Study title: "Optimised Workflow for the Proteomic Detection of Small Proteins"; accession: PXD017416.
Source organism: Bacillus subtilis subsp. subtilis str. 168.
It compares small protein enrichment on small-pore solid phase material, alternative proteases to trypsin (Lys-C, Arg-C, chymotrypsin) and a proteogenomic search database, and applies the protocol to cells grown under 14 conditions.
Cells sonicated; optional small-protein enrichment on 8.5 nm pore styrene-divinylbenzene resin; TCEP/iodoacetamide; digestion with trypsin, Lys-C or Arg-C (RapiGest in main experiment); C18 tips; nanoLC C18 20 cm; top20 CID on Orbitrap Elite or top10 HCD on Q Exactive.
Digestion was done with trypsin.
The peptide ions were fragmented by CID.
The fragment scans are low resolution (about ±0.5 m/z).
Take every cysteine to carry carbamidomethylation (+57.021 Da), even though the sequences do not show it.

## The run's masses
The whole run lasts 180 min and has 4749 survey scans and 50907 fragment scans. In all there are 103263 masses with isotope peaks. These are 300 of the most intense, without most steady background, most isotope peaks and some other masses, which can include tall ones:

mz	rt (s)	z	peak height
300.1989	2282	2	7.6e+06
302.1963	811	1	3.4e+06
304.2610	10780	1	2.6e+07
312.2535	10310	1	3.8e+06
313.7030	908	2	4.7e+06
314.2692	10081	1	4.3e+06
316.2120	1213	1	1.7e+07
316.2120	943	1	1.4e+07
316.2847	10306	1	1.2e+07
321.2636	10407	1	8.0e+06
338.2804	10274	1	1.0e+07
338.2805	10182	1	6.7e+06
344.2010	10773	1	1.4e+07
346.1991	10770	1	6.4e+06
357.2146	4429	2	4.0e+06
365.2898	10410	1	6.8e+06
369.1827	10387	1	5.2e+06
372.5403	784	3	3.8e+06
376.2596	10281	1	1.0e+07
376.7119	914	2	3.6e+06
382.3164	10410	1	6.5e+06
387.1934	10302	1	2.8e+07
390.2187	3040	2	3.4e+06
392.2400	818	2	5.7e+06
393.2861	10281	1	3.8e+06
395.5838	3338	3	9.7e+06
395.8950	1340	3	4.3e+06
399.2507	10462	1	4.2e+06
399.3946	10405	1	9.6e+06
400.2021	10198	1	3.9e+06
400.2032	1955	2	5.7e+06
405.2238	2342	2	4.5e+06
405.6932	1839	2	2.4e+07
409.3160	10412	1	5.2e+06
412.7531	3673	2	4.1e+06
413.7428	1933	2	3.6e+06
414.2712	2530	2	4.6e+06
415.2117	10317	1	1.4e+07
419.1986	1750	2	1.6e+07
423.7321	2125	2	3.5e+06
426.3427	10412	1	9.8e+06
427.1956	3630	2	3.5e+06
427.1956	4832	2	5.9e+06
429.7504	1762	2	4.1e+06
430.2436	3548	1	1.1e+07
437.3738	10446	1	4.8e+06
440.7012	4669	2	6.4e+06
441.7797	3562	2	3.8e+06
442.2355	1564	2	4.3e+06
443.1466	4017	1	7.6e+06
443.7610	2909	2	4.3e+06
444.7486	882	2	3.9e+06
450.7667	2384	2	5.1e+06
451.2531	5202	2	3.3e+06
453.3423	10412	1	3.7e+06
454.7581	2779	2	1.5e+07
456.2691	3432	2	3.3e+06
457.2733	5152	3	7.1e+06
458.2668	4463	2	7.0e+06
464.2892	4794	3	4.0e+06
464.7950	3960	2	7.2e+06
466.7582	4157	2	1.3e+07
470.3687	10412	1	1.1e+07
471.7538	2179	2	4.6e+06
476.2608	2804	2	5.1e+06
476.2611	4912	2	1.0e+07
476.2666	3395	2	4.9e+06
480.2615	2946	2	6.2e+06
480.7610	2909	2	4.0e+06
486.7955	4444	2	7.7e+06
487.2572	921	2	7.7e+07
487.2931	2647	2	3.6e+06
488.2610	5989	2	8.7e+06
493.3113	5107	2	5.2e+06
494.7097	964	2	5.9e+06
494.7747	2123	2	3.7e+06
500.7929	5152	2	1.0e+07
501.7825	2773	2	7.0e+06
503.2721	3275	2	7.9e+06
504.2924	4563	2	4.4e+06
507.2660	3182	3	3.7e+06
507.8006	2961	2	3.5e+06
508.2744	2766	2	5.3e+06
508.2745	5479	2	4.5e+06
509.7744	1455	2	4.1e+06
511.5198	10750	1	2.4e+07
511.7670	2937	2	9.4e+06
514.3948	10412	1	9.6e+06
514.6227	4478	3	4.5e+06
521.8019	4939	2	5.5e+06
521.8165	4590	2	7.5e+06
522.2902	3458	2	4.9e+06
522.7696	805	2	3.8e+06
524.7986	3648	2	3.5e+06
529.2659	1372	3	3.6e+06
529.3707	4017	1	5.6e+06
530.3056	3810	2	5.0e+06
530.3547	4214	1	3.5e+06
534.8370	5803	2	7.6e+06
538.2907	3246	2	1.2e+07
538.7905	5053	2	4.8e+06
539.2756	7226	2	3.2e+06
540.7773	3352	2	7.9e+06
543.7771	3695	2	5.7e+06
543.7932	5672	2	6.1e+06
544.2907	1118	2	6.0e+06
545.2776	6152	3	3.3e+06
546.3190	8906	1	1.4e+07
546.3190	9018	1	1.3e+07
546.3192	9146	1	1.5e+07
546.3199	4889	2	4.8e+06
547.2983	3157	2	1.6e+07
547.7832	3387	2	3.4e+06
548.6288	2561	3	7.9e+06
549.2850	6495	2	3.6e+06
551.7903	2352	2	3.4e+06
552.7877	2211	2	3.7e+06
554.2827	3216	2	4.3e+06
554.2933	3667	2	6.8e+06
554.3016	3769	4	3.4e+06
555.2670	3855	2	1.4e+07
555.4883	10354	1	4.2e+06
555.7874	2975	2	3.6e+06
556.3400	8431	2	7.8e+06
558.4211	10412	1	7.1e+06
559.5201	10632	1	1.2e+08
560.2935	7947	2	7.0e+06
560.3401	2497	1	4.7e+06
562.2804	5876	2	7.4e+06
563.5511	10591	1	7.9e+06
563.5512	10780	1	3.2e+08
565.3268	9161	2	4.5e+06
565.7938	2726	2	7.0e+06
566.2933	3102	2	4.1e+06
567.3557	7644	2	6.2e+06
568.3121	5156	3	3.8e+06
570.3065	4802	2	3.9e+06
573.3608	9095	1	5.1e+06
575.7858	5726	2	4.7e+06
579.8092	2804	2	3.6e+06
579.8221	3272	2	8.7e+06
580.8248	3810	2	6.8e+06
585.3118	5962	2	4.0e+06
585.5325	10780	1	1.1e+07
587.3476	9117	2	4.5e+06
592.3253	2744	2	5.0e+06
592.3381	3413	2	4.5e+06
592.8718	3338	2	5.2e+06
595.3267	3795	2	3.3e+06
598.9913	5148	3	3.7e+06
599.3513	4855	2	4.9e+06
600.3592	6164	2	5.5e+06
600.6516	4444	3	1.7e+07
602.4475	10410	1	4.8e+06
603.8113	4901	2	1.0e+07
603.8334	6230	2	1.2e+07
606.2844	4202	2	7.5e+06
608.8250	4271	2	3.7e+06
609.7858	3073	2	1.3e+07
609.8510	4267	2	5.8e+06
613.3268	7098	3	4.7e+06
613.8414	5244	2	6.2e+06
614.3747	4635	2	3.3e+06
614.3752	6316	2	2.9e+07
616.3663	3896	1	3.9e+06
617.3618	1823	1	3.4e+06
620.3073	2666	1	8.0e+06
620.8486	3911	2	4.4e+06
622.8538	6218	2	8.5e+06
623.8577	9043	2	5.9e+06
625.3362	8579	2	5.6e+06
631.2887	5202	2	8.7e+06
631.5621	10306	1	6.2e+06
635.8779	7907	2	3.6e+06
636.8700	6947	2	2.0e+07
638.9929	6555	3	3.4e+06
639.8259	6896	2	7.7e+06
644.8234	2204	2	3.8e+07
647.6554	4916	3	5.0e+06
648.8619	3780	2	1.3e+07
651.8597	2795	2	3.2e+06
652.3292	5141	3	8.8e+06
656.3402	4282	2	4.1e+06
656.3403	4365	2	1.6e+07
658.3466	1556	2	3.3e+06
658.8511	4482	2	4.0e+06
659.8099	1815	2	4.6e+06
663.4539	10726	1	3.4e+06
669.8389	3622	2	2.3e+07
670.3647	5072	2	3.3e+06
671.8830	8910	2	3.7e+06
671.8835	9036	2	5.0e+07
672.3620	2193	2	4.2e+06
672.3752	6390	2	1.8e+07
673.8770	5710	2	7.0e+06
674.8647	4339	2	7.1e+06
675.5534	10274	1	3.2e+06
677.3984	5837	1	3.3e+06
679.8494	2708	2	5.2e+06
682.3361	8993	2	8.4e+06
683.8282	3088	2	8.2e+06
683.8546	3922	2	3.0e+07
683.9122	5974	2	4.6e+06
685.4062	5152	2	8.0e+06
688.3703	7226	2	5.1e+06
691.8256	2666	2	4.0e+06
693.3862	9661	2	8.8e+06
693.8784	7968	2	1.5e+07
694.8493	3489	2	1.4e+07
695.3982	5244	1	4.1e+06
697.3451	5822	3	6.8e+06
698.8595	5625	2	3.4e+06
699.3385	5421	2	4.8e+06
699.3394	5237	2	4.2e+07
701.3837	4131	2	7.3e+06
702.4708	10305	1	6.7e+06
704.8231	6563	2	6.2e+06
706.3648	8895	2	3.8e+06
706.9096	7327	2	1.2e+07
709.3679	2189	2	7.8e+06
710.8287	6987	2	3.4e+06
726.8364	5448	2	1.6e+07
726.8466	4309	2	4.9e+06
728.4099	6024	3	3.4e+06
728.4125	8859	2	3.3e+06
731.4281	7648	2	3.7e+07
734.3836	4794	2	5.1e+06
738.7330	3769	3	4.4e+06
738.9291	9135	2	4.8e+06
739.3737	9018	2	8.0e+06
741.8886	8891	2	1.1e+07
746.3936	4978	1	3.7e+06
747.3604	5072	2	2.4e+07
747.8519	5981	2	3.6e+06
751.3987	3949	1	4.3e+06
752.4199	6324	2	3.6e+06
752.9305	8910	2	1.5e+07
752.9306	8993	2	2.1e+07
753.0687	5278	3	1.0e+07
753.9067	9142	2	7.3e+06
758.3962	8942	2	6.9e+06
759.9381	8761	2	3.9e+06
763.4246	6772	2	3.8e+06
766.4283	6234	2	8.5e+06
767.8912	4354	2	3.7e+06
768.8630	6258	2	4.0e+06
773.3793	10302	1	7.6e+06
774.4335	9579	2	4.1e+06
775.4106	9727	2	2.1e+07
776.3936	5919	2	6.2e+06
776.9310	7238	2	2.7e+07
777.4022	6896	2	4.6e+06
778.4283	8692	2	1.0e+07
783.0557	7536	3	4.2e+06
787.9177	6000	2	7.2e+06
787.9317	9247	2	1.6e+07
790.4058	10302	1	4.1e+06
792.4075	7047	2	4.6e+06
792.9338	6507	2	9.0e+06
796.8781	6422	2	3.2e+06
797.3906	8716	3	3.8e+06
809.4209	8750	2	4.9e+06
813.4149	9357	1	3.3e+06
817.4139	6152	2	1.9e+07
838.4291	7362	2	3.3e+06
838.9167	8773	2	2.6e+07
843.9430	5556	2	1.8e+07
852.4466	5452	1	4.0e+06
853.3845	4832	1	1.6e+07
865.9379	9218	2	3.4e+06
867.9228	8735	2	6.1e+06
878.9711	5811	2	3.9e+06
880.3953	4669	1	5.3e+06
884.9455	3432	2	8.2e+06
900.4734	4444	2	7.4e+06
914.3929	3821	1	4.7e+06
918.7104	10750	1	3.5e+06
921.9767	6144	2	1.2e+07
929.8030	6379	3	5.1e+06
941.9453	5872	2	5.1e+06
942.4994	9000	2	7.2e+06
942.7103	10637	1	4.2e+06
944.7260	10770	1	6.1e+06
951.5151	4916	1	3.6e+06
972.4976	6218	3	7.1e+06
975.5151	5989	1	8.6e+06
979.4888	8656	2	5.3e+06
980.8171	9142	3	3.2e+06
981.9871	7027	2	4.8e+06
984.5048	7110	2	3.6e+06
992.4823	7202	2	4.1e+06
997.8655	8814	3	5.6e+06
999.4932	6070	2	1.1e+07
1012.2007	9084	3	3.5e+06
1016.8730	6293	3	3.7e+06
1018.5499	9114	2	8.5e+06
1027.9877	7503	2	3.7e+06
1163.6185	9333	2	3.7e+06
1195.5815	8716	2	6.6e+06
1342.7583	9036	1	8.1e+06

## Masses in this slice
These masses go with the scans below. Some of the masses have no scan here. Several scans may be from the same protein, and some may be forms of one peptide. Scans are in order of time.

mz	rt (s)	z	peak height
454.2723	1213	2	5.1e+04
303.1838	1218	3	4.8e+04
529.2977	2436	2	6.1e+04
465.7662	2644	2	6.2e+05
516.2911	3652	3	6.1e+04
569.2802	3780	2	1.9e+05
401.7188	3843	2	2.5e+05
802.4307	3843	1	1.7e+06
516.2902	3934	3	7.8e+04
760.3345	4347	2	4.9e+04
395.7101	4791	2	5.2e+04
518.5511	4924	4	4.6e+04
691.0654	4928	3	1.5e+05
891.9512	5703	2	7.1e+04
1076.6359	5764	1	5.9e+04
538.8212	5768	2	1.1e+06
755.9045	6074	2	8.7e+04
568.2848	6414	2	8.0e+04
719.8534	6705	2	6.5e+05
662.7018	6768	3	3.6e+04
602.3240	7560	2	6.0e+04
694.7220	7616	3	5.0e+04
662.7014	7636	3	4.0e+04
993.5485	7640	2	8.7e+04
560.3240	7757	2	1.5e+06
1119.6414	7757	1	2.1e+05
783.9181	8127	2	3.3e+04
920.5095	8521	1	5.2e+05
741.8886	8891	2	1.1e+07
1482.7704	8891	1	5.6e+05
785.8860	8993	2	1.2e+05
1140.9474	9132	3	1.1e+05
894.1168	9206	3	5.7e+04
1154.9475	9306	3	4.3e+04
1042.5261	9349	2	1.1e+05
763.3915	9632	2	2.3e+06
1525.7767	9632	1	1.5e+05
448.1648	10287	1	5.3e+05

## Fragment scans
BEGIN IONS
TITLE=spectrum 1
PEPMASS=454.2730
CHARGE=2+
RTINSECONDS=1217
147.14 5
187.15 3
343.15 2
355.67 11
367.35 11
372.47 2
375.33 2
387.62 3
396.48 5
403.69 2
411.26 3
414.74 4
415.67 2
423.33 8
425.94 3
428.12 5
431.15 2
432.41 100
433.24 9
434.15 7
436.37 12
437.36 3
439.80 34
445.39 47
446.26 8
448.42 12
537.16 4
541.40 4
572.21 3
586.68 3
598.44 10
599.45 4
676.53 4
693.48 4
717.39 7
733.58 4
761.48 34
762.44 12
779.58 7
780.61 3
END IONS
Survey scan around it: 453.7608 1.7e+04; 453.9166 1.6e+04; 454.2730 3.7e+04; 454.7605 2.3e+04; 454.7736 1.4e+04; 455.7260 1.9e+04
Matches:
* TIRGLGYK: 0.99
Peaks accounted for:
mz,ion
147.14,y1
367.35,y3
693.48,y6
541.40,b5
598.44,b6
761.48,b7
411.26,b4-NH3
187.15,a2
445.39,prec-H2O^2+
599.45,b6 M+1
762.44,b7 M+1

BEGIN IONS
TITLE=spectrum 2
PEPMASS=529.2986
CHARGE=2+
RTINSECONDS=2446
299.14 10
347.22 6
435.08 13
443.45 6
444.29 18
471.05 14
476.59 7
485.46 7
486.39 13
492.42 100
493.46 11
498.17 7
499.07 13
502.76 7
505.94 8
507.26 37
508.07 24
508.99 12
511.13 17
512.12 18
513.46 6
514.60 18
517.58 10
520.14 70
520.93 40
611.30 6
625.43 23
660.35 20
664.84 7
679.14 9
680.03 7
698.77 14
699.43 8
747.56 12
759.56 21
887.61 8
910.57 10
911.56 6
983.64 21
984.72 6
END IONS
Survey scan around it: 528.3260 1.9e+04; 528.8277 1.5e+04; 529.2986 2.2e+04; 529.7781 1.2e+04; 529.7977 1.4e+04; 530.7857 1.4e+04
Matches:
* VAQVEALEAK: 0.98
Peaks accounted for:
mz,ion
347.22,y3
660.35,y6
759.56,y7
887.61,y8
444.29,y8^2+
299.14,b3
513.46,y5-H2O
520.14,prec-H2O^2+

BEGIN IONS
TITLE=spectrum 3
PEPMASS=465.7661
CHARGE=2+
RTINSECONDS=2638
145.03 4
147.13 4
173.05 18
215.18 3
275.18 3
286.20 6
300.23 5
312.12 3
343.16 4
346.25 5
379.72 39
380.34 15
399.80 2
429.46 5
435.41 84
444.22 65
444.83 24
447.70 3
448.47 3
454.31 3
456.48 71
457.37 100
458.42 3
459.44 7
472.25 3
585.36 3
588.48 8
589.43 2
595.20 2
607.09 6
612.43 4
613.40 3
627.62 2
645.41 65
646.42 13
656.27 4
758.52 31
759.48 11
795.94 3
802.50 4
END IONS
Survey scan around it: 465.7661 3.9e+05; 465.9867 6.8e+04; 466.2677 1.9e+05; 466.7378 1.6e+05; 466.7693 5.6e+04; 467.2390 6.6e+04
Matches:
* (carb)-EIGELAKK: 0.90
Peaks accounted for:
mz,ion
147.13,y1
275.18,y2
346.25,y3
459.44,y4
588.48,y5
645.41,y6
758.52,y7
379.72,y7^2+
173.05,b1
286.20,b2
343.16,b3
472.25,b4
585.36,b5
656.27,b6
454.31,b4-H2O
145.03,a1
456.48,prec-H2O^2+
589.43,y5 M+1
646.42,y6 M+1
759.48,y7 M+1

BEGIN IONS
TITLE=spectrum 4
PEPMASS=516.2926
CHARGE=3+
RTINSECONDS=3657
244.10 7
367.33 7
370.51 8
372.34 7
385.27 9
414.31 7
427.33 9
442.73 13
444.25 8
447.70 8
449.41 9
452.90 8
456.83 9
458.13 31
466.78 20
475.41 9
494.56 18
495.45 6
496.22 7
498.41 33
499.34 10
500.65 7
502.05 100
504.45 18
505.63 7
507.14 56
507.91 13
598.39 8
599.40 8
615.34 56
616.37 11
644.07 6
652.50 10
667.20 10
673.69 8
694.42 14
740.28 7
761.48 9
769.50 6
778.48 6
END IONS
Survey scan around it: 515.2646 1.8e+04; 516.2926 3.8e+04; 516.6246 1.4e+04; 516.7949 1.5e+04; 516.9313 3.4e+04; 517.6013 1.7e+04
Matches:
* TIRGLGYK(carb)LEEPK: 0.85
Peaks accounted for:
mz,ion
244.10,y2
502.05,y4
615.34,y5
475.41,y7^2+
667.20,y11^2+
598.39,b6
761.48,b7
652.50,b11^2+
372.34,b7-H2O^2+
616.37,y5 M+1

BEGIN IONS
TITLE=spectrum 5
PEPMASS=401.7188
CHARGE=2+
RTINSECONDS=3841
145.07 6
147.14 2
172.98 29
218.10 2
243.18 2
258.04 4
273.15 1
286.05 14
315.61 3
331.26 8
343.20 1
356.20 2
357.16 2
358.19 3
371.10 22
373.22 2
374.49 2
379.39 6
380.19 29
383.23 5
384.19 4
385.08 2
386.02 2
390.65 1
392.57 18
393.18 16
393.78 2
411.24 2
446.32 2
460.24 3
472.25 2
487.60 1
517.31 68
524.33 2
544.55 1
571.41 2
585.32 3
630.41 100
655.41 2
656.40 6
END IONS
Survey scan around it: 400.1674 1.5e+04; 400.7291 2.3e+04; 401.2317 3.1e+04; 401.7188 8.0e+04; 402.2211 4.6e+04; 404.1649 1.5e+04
Against scan 3, this peptide measures about 128.09 Da lighter. The peaks in common include scan 3's b1, b2, b4, b5, b6 and y1. Shifted by that mass: scan 3's y3 to 218.10 (y2 here), y4 to 331.26 (y3 here), y5 to 460.24 (y4 here), y6 to 517.31 (y5 here), y7 to 630.41 (y6 here).
Matches:
* (carb)-EIGELAK: 0.90
Peaks accounted for:
mz,ion
147.14,y1
218.10,y2
331.26,y3
460.24,y4
517.31,y5
630.41,y6
172.98,b1
286.05,b2
472.25,b4
585.32,b5
656.40,b6
145.07,a1
392.57,prec-H2O^2+

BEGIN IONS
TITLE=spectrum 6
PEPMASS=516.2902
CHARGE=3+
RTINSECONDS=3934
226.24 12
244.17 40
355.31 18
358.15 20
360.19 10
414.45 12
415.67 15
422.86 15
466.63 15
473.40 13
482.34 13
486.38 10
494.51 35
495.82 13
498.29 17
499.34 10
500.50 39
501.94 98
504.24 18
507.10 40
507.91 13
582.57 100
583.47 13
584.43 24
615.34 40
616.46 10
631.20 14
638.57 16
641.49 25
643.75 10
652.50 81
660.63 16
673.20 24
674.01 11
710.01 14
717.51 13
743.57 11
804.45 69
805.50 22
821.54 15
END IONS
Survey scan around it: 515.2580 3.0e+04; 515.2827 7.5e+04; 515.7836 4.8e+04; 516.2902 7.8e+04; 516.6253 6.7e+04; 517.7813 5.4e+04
The same precursor as scan 4, but 5 min later. A modification may sit on another residue here, which would move the fragments between the two sites. The peaks in common include scan 4's b11^2+, y2 and y5.
Matches:
* (carb)-TIRGLGYKLEEPK: 0.85
Peaks accounted for:
mz,ion
244.17,y2
615.34,y5
743.57,y6
482.34,y8^2+
584.43,b5
641.49,b6
804.45,b7
652.50,b11^2+
473.40,y8-H2O^2+
616.46,y5 M+1
805.50,b7 M+1

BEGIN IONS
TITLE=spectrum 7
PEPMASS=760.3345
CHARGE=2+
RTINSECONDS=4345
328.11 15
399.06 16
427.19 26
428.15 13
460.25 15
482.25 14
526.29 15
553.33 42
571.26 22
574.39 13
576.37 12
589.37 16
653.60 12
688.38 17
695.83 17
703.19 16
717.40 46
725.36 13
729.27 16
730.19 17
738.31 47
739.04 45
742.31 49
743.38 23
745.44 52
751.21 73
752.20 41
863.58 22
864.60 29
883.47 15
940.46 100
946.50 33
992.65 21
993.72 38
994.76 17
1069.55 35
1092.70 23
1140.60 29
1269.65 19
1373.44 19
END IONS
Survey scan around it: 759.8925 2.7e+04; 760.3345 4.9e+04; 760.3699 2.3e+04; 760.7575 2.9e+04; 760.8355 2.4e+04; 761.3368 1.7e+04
Matches:
* SYEAEGMYEEALK: 0.99
Peaks accounted for:
mz,ion
460.25,y4
589.37,y5
883.47,y7
940.46,y8
1069.55,y9
1140.60,y10
1269.65,y11
526.29,y9-H2O^2+
571.26,y5-H2O or y10^2+
751.21,prec-H2O^2+

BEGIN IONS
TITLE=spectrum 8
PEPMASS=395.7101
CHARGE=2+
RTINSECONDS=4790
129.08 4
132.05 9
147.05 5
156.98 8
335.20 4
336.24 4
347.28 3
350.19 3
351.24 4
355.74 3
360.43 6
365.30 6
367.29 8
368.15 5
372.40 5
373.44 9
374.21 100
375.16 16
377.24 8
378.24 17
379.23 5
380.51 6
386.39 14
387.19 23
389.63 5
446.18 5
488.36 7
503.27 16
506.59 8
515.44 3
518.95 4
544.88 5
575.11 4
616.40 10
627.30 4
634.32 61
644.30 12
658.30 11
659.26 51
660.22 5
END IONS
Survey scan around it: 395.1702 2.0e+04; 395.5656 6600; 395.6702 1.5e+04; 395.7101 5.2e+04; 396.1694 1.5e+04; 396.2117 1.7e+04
Matches:
* MVGELNK: 0.30
Peaks accounted for:
mz,ion
147.05,y1
374.21,y3
503.27,y4
659.26,y6
644.30,b6
129.08,y1-H2O
627.30,b6-NH3
375.16,y3 M+1
660.22,y6 M+1

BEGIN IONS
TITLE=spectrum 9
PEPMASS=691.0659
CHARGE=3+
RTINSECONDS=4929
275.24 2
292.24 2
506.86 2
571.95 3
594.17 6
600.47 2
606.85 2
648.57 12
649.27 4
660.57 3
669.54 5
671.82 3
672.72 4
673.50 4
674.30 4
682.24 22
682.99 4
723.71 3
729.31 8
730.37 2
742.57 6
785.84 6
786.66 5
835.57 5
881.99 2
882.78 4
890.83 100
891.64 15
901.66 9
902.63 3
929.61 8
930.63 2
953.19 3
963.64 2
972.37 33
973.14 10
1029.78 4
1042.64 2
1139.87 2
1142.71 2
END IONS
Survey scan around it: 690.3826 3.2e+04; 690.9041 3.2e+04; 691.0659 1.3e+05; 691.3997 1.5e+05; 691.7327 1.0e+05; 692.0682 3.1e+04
Matches:
* KYPLLNAEIQGDELIVKK: 0.99
Peaks accounted for:
mz,ion
600.47,y5
901.66,y8
1029.78,y9
1142.71,y10
571.95,y10^2+
890.83,y16^2+
972.37,y17^2+
648.57,y17^3+
292.24,b2
929.61,b8
1042.64,b9
902.63,y8 M+1
930.63,b8 M+1

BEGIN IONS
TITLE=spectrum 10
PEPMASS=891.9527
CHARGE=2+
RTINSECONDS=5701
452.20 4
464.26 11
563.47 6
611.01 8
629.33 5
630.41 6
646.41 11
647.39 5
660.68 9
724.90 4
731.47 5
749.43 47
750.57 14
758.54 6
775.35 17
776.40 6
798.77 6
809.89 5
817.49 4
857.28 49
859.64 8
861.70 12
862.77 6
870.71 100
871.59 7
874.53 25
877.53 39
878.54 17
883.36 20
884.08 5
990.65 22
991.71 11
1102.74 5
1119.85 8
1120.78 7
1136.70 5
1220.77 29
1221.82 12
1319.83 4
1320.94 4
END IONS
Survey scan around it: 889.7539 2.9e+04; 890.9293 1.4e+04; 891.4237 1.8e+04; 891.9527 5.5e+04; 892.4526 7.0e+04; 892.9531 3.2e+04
Matches:
* (carb)-GSFEVTEIKPAEGFTK: 0.85
Peaks accounted for:
mz,ion
452.20,y4
749.43,y7
877.53,y8
990.65,y9
1119.85,y10
1220.77,y11
611.01,y11^2+
1319.83,y12
660.68,y12^2+
724.90,y13^2+
464.26,b4
731.47,y7-H2O
859.64,y8-H2O
1102.74,y10-NH3
646.41,b6-H2O
775.35,b7-H2O
883.36,prec-H2O^2+
750.57,y7 M+1
878.54,y8 M+1
991.71,y9 M+1
1120.78,y10 M+1
1221.82,y11 M+1
1320.94,y12 M+1

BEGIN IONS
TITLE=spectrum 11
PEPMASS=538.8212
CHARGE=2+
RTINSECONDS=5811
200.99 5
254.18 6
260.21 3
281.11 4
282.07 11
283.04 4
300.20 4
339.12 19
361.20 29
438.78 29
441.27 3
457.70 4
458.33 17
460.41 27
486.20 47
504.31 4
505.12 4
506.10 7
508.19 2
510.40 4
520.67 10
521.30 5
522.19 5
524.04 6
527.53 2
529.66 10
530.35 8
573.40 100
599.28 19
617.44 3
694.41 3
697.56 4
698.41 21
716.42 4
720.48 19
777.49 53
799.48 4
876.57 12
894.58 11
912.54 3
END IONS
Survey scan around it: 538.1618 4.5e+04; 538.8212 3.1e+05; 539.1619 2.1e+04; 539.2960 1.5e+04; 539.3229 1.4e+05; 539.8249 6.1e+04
Matches:
* EAVGFLVTIK: 0.99
Peaks accounted for:
mz,ion
260.21,y2
361.20,y3
460.41,y4
573.40,y5
720.48,y6
777.49,y7
876.57,y8
438.78,y8^2+
200.99,b2
300.20,b3
504.31,b5
617.44,b6
716.42,b7
282.07,b3-H2O
339.12,b4-H2O
486.20,b5-H2O
599.28,b6-H2O
698.41,b7-H2O
799.48,b8-H2O
912.54,b9-H2O
529.66,prec-H2O^2+

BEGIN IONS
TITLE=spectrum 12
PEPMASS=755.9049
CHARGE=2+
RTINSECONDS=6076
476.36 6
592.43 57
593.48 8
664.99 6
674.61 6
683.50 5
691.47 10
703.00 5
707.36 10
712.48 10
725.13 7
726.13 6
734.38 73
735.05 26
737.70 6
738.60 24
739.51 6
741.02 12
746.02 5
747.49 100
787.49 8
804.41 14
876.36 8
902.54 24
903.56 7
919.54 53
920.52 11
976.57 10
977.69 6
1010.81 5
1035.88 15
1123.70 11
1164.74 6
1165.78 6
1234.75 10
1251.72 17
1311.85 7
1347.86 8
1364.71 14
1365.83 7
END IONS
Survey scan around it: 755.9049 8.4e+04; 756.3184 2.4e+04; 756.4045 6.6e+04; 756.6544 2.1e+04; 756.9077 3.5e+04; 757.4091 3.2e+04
Matches:
* (carb)-RYLSQIDGFQLK: 0.75
Peaks accounted for:
mz,ion
592.43,y5
707.36,y6
1035.88,y9
1311.85,y11
476.36,b3
691.47,b5
804.41,b6
919.54,b7
976.57,b8
1123.70,b9
1251.72,b10
1364.71,b11
787.49,b6-NH3
902.54,b7-NH3
1234.75,b10-NH3
1347.86,b11-NH3
593.48,y5 M+1
903.56,b7-NH3 M+1
920.52,b7 M+1
977.69,b8 M+1
1365.83,b11 M+1

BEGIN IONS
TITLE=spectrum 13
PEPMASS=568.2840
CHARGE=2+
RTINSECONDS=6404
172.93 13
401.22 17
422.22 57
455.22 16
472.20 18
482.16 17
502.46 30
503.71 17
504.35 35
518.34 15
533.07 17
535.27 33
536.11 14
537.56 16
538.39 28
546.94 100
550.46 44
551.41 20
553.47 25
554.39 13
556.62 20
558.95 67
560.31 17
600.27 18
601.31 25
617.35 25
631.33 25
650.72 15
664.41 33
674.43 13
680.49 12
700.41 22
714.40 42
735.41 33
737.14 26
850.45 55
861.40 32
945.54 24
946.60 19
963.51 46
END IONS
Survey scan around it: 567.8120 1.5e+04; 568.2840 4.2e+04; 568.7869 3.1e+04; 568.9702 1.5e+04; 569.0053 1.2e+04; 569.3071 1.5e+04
Matches:
* (carb)-ELDAELFQK: 0.90
Peaks accounted for:
mz,ion
422.22,y3
535.27,y4
664.41,y5
735.41,y6
850.45,y7
963.51,y8
172.93,b1
401.22,b3
472.20,b4
601.31,b5
714.40,b6
861.40,b7
518.34,y4-NH3
945.54,y8-H2O
558.95,prec-H2O^2+
536.11,y4 M+1

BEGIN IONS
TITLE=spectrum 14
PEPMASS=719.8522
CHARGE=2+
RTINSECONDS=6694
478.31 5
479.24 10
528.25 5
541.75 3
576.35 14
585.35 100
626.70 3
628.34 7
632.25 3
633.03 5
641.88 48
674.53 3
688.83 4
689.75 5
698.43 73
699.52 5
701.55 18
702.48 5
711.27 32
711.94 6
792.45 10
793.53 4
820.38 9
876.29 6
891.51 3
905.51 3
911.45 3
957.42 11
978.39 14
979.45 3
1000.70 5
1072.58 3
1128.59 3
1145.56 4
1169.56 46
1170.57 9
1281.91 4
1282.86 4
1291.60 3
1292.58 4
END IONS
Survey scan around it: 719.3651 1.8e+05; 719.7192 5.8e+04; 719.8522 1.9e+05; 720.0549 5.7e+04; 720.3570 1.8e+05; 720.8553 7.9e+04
Matches:
* (carb)-ILPDHYEAYFK: 0.85
Peaks accounted for:
mz,ion
528.25,y4
820.38,y6
957.42,y7
479.24,y7^2+
1072.58,y8
1169.56,y9
585.35,y9^2+
641.88,y10^2+
911.45,b7
1145.56,b9
1292.58,b10
576.35,y9-H2O^2+
711.27,prec-H2O^2+
1170.57,y9 M+1

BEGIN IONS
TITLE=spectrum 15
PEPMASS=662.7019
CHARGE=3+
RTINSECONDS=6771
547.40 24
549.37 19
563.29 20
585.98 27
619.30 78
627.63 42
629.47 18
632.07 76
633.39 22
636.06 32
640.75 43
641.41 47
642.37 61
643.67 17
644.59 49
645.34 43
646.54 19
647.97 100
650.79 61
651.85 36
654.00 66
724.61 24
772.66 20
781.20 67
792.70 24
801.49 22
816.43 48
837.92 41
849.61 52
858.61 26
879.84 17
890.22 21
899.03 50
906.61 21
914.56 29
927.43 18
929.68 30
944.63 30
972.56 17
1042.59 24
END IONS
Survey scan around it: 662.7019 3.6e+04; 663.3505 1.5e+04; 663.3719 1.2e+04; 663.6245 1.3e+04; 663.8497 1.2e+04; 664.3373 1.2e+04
Matches:
* YPLLNAEIQGDELIVK(carb)K: 0.35
Peaks accounted for:
mz,ion
643.67,y5
772.66,y6
944.63,y8
801.49,b7
914.56,b8
1042.59,b9

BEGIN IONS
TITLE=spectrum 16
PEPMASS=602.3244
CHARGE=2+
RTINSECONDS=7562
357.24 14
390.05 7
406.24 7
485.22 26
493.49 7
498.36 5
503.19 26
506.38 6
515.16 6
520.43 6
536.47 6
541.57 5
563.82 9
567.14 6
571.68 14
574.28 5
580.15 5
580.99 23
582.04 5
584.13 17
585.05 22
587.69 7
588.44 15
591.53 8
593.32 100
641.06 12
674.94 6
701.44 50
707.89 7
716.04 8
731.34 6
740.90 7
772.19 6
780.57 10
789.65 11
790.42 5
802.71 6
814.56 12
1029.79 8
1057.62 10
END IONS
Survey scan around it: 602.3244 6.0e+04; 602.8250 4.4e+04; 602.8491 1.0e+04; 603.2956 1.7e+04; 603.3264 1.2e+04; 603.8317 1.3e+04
Matches:
* (carb)-MNTLIQEAIK: 0.85
Peaks accounted for:
mz,ion
588.44,y5
701.44,y6
814.56,y7
1029.79,y9
390.05,b3
503.19,b4
1057.62,b9
485.22,b4-H2O
593.32,prec-H2O^2+

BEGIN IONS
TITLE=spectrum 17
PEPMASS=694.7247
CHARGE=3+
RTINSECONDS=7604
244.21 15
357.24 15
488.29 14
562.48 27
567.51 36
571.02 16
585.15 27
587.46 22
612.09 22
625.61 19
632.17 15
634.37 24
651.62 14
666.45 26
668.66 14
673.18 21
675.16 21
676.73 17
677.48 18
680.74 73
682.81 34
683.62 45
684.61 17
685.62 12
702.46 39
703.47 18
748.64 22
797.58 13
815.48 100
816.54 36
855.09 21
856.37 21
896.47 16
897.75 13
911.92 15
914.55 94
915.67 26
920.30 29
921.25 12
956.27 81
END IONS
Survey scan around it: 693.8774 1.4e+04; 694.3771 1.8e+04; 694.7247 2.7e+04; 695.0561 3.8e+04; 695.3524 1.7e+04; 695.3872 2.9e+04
Matches:
* (carb)-KAETEKPDLIVLDVMLPK: 0.60
* K(carb)AETEKPDLIVLDVMLPK: 0.20
* KAETEK(carb)PDLIVLDVMLPK: 0.05
The doubt is over which residue is modified.
Fragments explained for the first candidate:
mz,ion
244.21,y2
357.24,y3
488.29,y4
587.46,y5
702.46,y6
815.48,y7
914.55,y8
571.02,y10^2+
856.37,y15^2+
956.27,y17^2+
634.37,b11^2+
748.64,b13^2+
920.30,b16^2+
896.47,y8-H2O
625.61,b11-H2O^2+
585.15,b10^2+ or b5-NH3
703.47,y6 M+1
816.54,y7 M+1
915.67,y8 M+1

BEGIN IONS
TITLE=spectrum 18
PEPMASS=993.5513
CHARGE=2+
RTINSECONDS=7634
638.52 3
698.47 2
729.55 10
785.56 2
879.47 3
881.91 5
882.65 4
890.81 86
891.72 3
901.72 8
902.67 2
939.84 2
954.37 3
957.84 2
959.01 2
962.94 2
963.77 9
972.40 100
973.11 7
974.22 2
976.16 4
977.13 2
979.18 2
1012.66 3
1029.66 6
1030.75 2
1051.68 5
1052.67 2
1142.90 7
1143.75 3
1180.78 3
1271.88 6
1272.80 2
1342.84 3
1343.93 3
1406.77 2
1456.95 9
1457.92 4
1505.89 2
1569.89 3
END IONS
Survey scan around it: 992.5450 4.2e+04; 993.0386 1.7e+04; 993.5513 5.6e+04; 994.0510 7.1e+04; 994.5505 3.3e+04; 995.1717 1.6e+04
Relative to scan 9, the neutral mass is about 85.09 Da lighter. The peaks in common include scan 9's y8, y9 and y16^2+.
Matches:
* (carb)-YPLLNAEIQGDELIVKK: 0.85
Peaks accounted for:
mz,ion
729.55,y6
901.72,y8
1029.66,y9
1271.88,y11
1342.84,y12
1456.95,y13
1569.89,y14
785.56,y14^2+
890.81,y16^2+
1012.66,y9-NH3
698.47,b6-NH3
902.67,y8 M+1
1030.75,y9 M+1
1272.80,y11 M+1
1343.93,y12 M+1
1457.92,y13 M+1

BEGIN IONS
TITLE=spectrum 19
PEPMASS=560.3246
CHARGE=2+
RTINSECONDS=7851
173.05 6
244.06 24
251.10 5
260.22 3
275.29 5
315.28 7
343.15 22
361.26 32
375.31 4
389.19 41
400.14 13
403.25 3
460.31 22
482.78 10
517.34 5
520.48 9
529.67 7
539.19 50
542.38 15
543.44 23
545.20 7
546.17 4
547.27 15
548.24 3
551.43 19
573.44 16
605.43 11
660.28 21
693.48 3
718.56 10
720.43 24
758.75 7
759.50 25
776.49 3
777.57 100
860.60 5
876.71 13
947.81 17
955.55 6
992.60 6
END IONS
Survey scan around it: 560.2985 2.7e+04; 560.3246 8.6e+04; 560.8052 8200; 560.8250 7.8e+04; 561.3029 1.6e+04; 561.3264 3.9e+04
Compared with scan 11, this peptide measures about 43.01 Da heavier. Shared peaks include scan 11's y2, y3, y4, y5, y6, y7 and y8. Shifted by that mass: that scan's b2 to 244.06, b3 to 343.15, b5 to 547.27, b6 to 660.28.
Matches:
* (carb)-EAVGFLVTIK: 0.90
Peaks accounted for:
mz,ion
260.22,y2
361.26,y3
460.31,y4
573.44,y5
720.43,y6
777.57,y7
389.19,y7^2+
876.71,y8
947.81,y9
173.05,b1
244.06,b2
343.15,b3
400.14,b4
547.27,b5
660.28,b6
860.60,b8
955.55,b9-H2O
315.28,a3
759.50,b7 or y7-H2O
551.43,prec-H2O^2+
548.24,b5 M+1

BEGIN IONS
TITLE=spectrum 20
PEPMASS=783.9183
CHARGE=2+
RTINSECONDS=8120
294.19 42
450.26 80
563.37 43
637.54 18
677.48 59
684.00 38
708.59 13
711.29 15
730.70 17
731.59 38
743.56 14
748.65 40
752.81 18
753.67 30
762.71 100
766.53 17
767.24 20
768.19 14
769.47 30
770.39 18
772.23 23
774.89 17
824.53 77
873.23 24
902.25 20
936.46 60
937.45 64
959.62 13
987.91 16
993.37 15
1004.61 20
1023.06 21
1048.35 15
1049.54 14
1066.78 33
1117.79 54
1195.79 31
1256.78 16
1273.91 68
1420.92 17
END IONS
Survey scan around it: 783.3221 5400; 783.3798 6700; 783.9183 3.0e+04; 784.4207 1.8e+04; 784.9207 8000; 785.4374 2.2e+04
Matches: unidentified

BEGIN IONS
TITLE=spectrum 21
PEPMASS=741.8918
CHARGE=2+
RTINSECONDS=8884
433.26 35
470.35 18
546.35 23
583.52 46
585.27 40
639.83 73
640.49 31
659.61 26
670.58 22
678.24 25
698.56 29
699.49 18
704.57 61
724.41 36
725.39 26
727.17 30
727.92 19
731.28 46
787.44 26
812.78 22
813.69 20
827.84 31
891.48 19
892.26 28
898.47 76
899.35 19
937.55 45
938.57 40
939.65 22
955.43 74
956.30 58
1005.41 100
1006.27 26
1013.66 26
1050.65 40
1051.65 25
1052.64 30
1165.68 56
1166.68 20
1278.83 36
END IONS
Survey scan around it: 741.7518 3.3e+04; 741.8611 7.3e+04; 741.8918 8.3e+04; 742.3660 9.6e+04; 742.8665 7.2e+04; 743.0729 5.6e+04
Matches:
* NLLEDPEQLLLEG: 0.90
Peaks accounted for:
mz,ion
898.47,y8
1013.66,y9
470.35,b4
585.27,b5
1052.64,b9
1165.68,b10
1278.83,b11
899.35,y8 M+1
1166.68,b10 M+1

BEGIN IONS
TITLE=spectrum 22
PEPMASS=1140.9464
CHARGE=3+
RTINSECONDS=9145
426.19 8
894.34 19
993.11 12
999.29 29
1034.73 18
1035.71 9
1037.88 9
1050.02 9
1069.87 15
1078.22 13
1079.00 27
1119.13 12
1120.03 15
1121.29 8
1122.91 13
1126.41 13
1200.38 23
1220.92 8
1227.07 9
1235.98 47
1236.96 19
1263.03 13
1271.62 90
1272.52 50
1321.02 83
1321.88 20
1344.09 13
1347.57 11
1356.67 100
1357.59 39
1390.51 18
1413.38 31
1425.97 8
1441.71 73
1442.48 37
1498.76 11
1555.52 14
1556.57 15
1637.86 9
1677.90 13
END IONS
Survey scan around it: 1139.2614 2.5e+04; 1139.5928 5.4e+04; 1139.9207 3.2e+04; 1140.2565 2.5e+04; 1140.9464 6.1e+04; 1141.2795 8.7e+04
Matches:
* FYDIGIAVAADEGLVVPVVRDADRLTFAGIEK via the M+1 peak: 0.90
Peaks accounted for:
mz,ion
1034.73,y9
894.34,y16^2+
993.11,y18^2+
1050.02,y19^2+
1078.22,y20^2+
1200.38,y22^2+
1235.98,y23^2+
1321.02,y25^2+
1356.67,y26^2+
1441.71,y28^2+
999.29,y29^3+
1555.52,y30^2+
426.19,b3
1271.62,b24^2+ or y24^2+
1035.71,y9 M+1

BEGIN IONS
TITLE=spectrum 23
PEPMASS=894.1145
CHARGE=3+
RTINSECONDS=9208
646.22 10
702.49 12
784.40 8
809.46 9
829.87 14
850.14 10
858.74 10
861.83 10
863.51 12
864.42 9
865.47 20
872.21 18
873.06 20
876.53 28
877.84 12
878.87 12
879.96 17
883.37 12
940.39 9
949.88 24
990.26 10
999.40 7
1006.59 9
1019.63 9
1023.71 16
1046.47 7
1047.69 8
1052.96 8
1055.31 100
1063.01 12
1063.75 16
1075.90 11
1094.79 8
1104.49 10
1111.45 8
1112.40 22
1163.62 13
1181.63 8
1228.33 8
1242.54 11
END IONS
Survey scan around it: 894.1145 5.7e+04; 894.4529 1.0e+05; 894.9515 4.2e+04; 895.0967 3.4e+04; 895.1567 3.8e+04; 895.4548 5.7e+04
Matches:
* (carb)-AVDENPDPNTIFGYGFTALQAGLVK: 0.35
Peaks accounted for:
mz,ion
1047.69,y10
1104.49,y11
1006.59,y19^2+
1055.31,y20^2+
1112.40,y21^2+
784.40,b7

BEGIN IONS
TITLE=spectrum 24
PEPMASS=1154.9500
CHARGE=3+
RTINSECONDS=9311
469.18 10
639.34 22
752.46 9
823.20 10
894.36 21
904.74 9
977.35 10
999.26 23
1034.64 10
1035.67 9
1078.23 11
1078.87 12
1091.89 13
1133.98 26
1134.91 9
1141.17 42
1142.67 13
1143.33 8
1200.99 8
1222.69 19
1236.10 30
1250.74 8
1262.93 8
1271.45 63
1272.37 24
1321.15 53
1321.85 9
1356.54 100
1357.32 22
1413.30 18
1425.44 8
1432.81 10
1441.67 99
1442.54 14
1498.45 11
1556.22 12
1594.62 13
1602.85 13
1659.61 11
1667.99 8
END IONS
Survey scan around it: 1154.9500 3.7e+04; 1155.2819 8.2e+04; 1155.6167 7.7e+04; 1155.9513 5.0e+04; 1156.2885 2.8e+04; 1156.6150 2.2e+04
Matches:
* (carb)-FYDIGIAVAADEGLVVPVVRDADRLTFAGIEK: 0.35
Peaks accounted for:
mz,ion
1034.64,y9
1078.23,y20^2+
1142.67,y21^2+
1236.10,y23^2+
1271.45,y24^2+
1321.15,y25^2+
1356.54,y26^2+
904.74,y26^3+
1441.67,y28^2+
999.26,y29^3+
1091.89,y31^3+
469.18,b3
639.34,b5
752.46,b6
823.20,b7
1594.62,b30^2+
1262.93,y24-NH3^2+

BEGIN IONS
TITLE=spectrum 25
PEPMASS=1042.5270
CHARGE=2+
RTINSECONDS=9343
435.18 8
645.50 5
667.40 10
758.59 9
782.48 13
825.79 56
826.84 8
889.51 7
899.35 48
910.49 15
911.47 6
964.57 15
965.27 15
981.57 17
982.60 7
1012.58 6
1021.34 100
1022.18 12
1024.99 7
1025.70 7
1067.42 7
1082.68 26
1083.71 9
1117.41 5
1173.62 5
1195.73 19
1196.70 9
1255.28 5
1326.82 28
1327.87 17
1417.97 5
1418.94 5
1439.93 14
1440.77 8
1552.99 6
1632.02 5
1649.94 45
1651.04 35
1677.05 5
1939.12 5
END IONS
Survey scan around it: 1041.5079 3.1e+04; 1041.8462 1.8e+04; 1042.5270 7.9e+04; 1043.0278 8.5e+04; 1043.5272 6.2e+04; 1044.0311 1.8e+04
Matches:
* (carb)-LMFPILMLTAKDEEFDK: 0.85
Peaks accounted for:
mz,ion
667.40,y5
782.48,y6
910.49,y7
981.57,y8
1082.68,y9
1195.73,y10
1326.82,y11
1439.93,y12
1552.99,y13
1649.94,y14
825.79,y14^2+
899.35,y15^2+
435.18,b3
645.50,b5
758.59,b6
889.51,b7
1417.97,b12
1632.02,y14-H2O
964.57,y8-NH3 or y16^2+
911.47,y7 M+1
982.60,y8 M+1
1083.71,y9 M+1
1196.70,y10 M+1
1327.87,y11 M+1
1418.94,b12 M+1
1440.77,y12 M+1
1651.04,y14 M+1

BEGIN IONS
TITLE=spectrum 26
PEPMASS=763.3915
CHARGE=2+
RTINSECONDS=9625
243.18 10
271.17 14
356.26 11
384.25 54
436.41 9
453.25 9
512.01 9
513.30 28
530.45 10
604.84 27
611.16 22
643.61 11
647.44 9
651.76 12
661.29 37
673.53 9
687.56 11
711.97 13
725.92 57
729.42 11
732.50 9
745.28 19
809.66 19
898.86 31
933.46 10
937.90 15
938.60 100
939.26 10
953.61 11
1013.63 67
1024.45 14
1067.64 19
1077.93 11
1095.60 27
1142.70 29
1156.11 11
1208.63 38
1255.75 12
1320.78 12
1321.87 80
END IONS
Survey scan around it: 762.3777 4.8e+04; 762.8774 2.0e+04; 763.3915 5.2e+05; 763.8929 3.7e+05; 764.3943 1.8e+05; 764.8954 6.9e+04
Relative to scan 21, the neutral mass is about 43.00 Da heavier. Recurring here: that scan's y8 and y9. Shifted by that mass: that scan's b4 to 513.30, b9 to 1095.60, b10 to 1208.63, b11 to 1321.87.
Matches:
* (carb)-NLLEDPEQLLLEG: 0.85
Peaks accounted for:
mz,ion
898.86,y8
1013.63,y9
1142.70,y10
1255.75,y11
271.17,b2
384.25,b3
513.30,b4
1095.60,b9
1208.63,b10
1321.87,b11
611.16,b5-NH3
243.18,a2
356.26,a3
1067.64,a9

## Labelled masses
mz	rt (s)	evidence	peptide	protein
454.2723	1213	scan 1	TIRGLGYK	phoP
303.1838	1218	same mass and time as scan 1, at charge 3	TIRGLGYK	phoP
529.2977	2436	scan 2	VAQVEALEAK	cadA
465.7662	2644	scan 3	(carb)-EIGELAKK	odhB
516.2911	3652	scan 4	TIRGLGYK(carb)LEEPK	phoP
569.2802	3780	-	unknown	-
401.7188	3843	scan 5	(carb)-EIGELAK	odhB
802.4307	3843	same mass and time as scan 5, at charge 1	(carb)-EIGELAK	odhB
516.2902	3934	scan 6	(carb)-TIRGLGYKLEEPK	phoP
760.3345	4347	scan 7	SYEAEGMYEEALK	ypiA
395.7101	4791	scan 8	MVGELNK (only a guess)	malR, if the peptide is right
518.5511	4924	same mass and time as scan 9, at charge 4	KYPLLNAEIQGDELIVKK	odhB
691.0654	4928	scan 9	KYPLLNAEIQGDELIVKK	odhB
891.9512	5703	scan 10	(carb)-GSFEVTEIKPAEGFTK	cadA
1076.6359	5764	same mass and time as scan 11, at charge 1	EAVGFLVTIK	odhB
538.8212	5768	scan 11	EAVGFLVTIK	odhB
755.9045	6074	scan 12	(carb)-RYLSQIDGFQLK (uncertain)	malR, if the peptide is right
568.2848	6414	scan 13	(carb)-ELDAELFQK	malR
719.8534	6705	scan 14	(carb)-ILPDHYEAYFK	phoP
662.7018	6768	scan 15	YPLLNAEIQGDELIVK(carb)K (only a guess)	odhB, if the peptide is right
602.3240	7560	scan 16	(carb)-MNTLIQEAIK	ypiA
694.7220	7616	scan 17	(carb)-KAETEKPDLIVLDVMLPK (site uncertain)	phoP
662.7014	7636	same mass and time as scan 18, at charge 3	(carb)-YPLLNAEIQGDELIVKK	odhB
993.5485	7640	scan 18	(carb)-YPLLNAEIQGDELIVKK	odhB
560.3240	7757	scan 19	(carb)-EAVGFLVTIK	odhB
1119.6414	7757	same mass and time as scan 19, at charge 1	(carb)-EAVGFLVTIK	odhB
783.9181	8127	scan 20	unknown	-
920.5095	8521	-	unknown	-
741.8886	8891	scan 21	NLLEDPEQLLLEG	odhB
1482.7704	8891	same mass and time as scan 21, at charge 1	NLLEDPEQLLLEG	odhB
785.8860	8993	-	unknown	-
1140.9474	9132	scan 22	FYDIGIAVAADEGLVVPVVRDADRLTFAGIEK via the M+1 peak	odhB
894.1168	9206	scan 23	(carb)-AVDENPDPNTIFGYGFTALQAGLVK (only a guess)	ypiA, if the peptide is right
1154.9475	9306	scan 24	(carb)-FYDIGIAVAADEGLVVPVVRDADRLTFAGIEK (only a guess)	odhB, if the peptide is right
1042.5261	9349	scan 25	(carb)-LMFPILMLTAKDEEFDK	phoP
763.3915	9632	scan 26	(carb)-NLLEDPEQLLLEG	odhB
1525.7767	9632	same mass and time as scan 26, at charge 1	(carb)-NLLEDPEQLLLEG	odhB
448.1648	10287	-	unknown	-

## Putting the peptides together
- Scans 1, 4, 6, 14, 17 and 25: 5 peptides of Alkaline phosphatase synthesis transcriptional regulatory protein PhoP (phoP, P13792). These scans cover residues 41-58, 73-89, 146-156 and 225-237 of its 240 residues.
- Scans 2 and 10: 2 peptides of Cadmium, zinc and cobalt-transporting ATPase (cadA, O32219). These scans cover residues 409-424 and 574-583 of its 702 residues.
- Scans 3, 5, 9, 11, 18, 19, 21, 22 and 26: 7 peptides of Dihydrolipoyllysine-residue succinyltransferase component of 2-oxoglutarate dehydrogenase complex (odhB, P16263). These scans cover residues 259-316 and 395-417 of its 417 residues. Scans 15 and 24 may belong here too.
- Scans 7 and 16: 2 peptides of TPR repeat-containing protein YpiA (ypiA, P54389). These scans cover residues 1-10 and 247-259 of its 423 residues. Scan 23 may belong here too.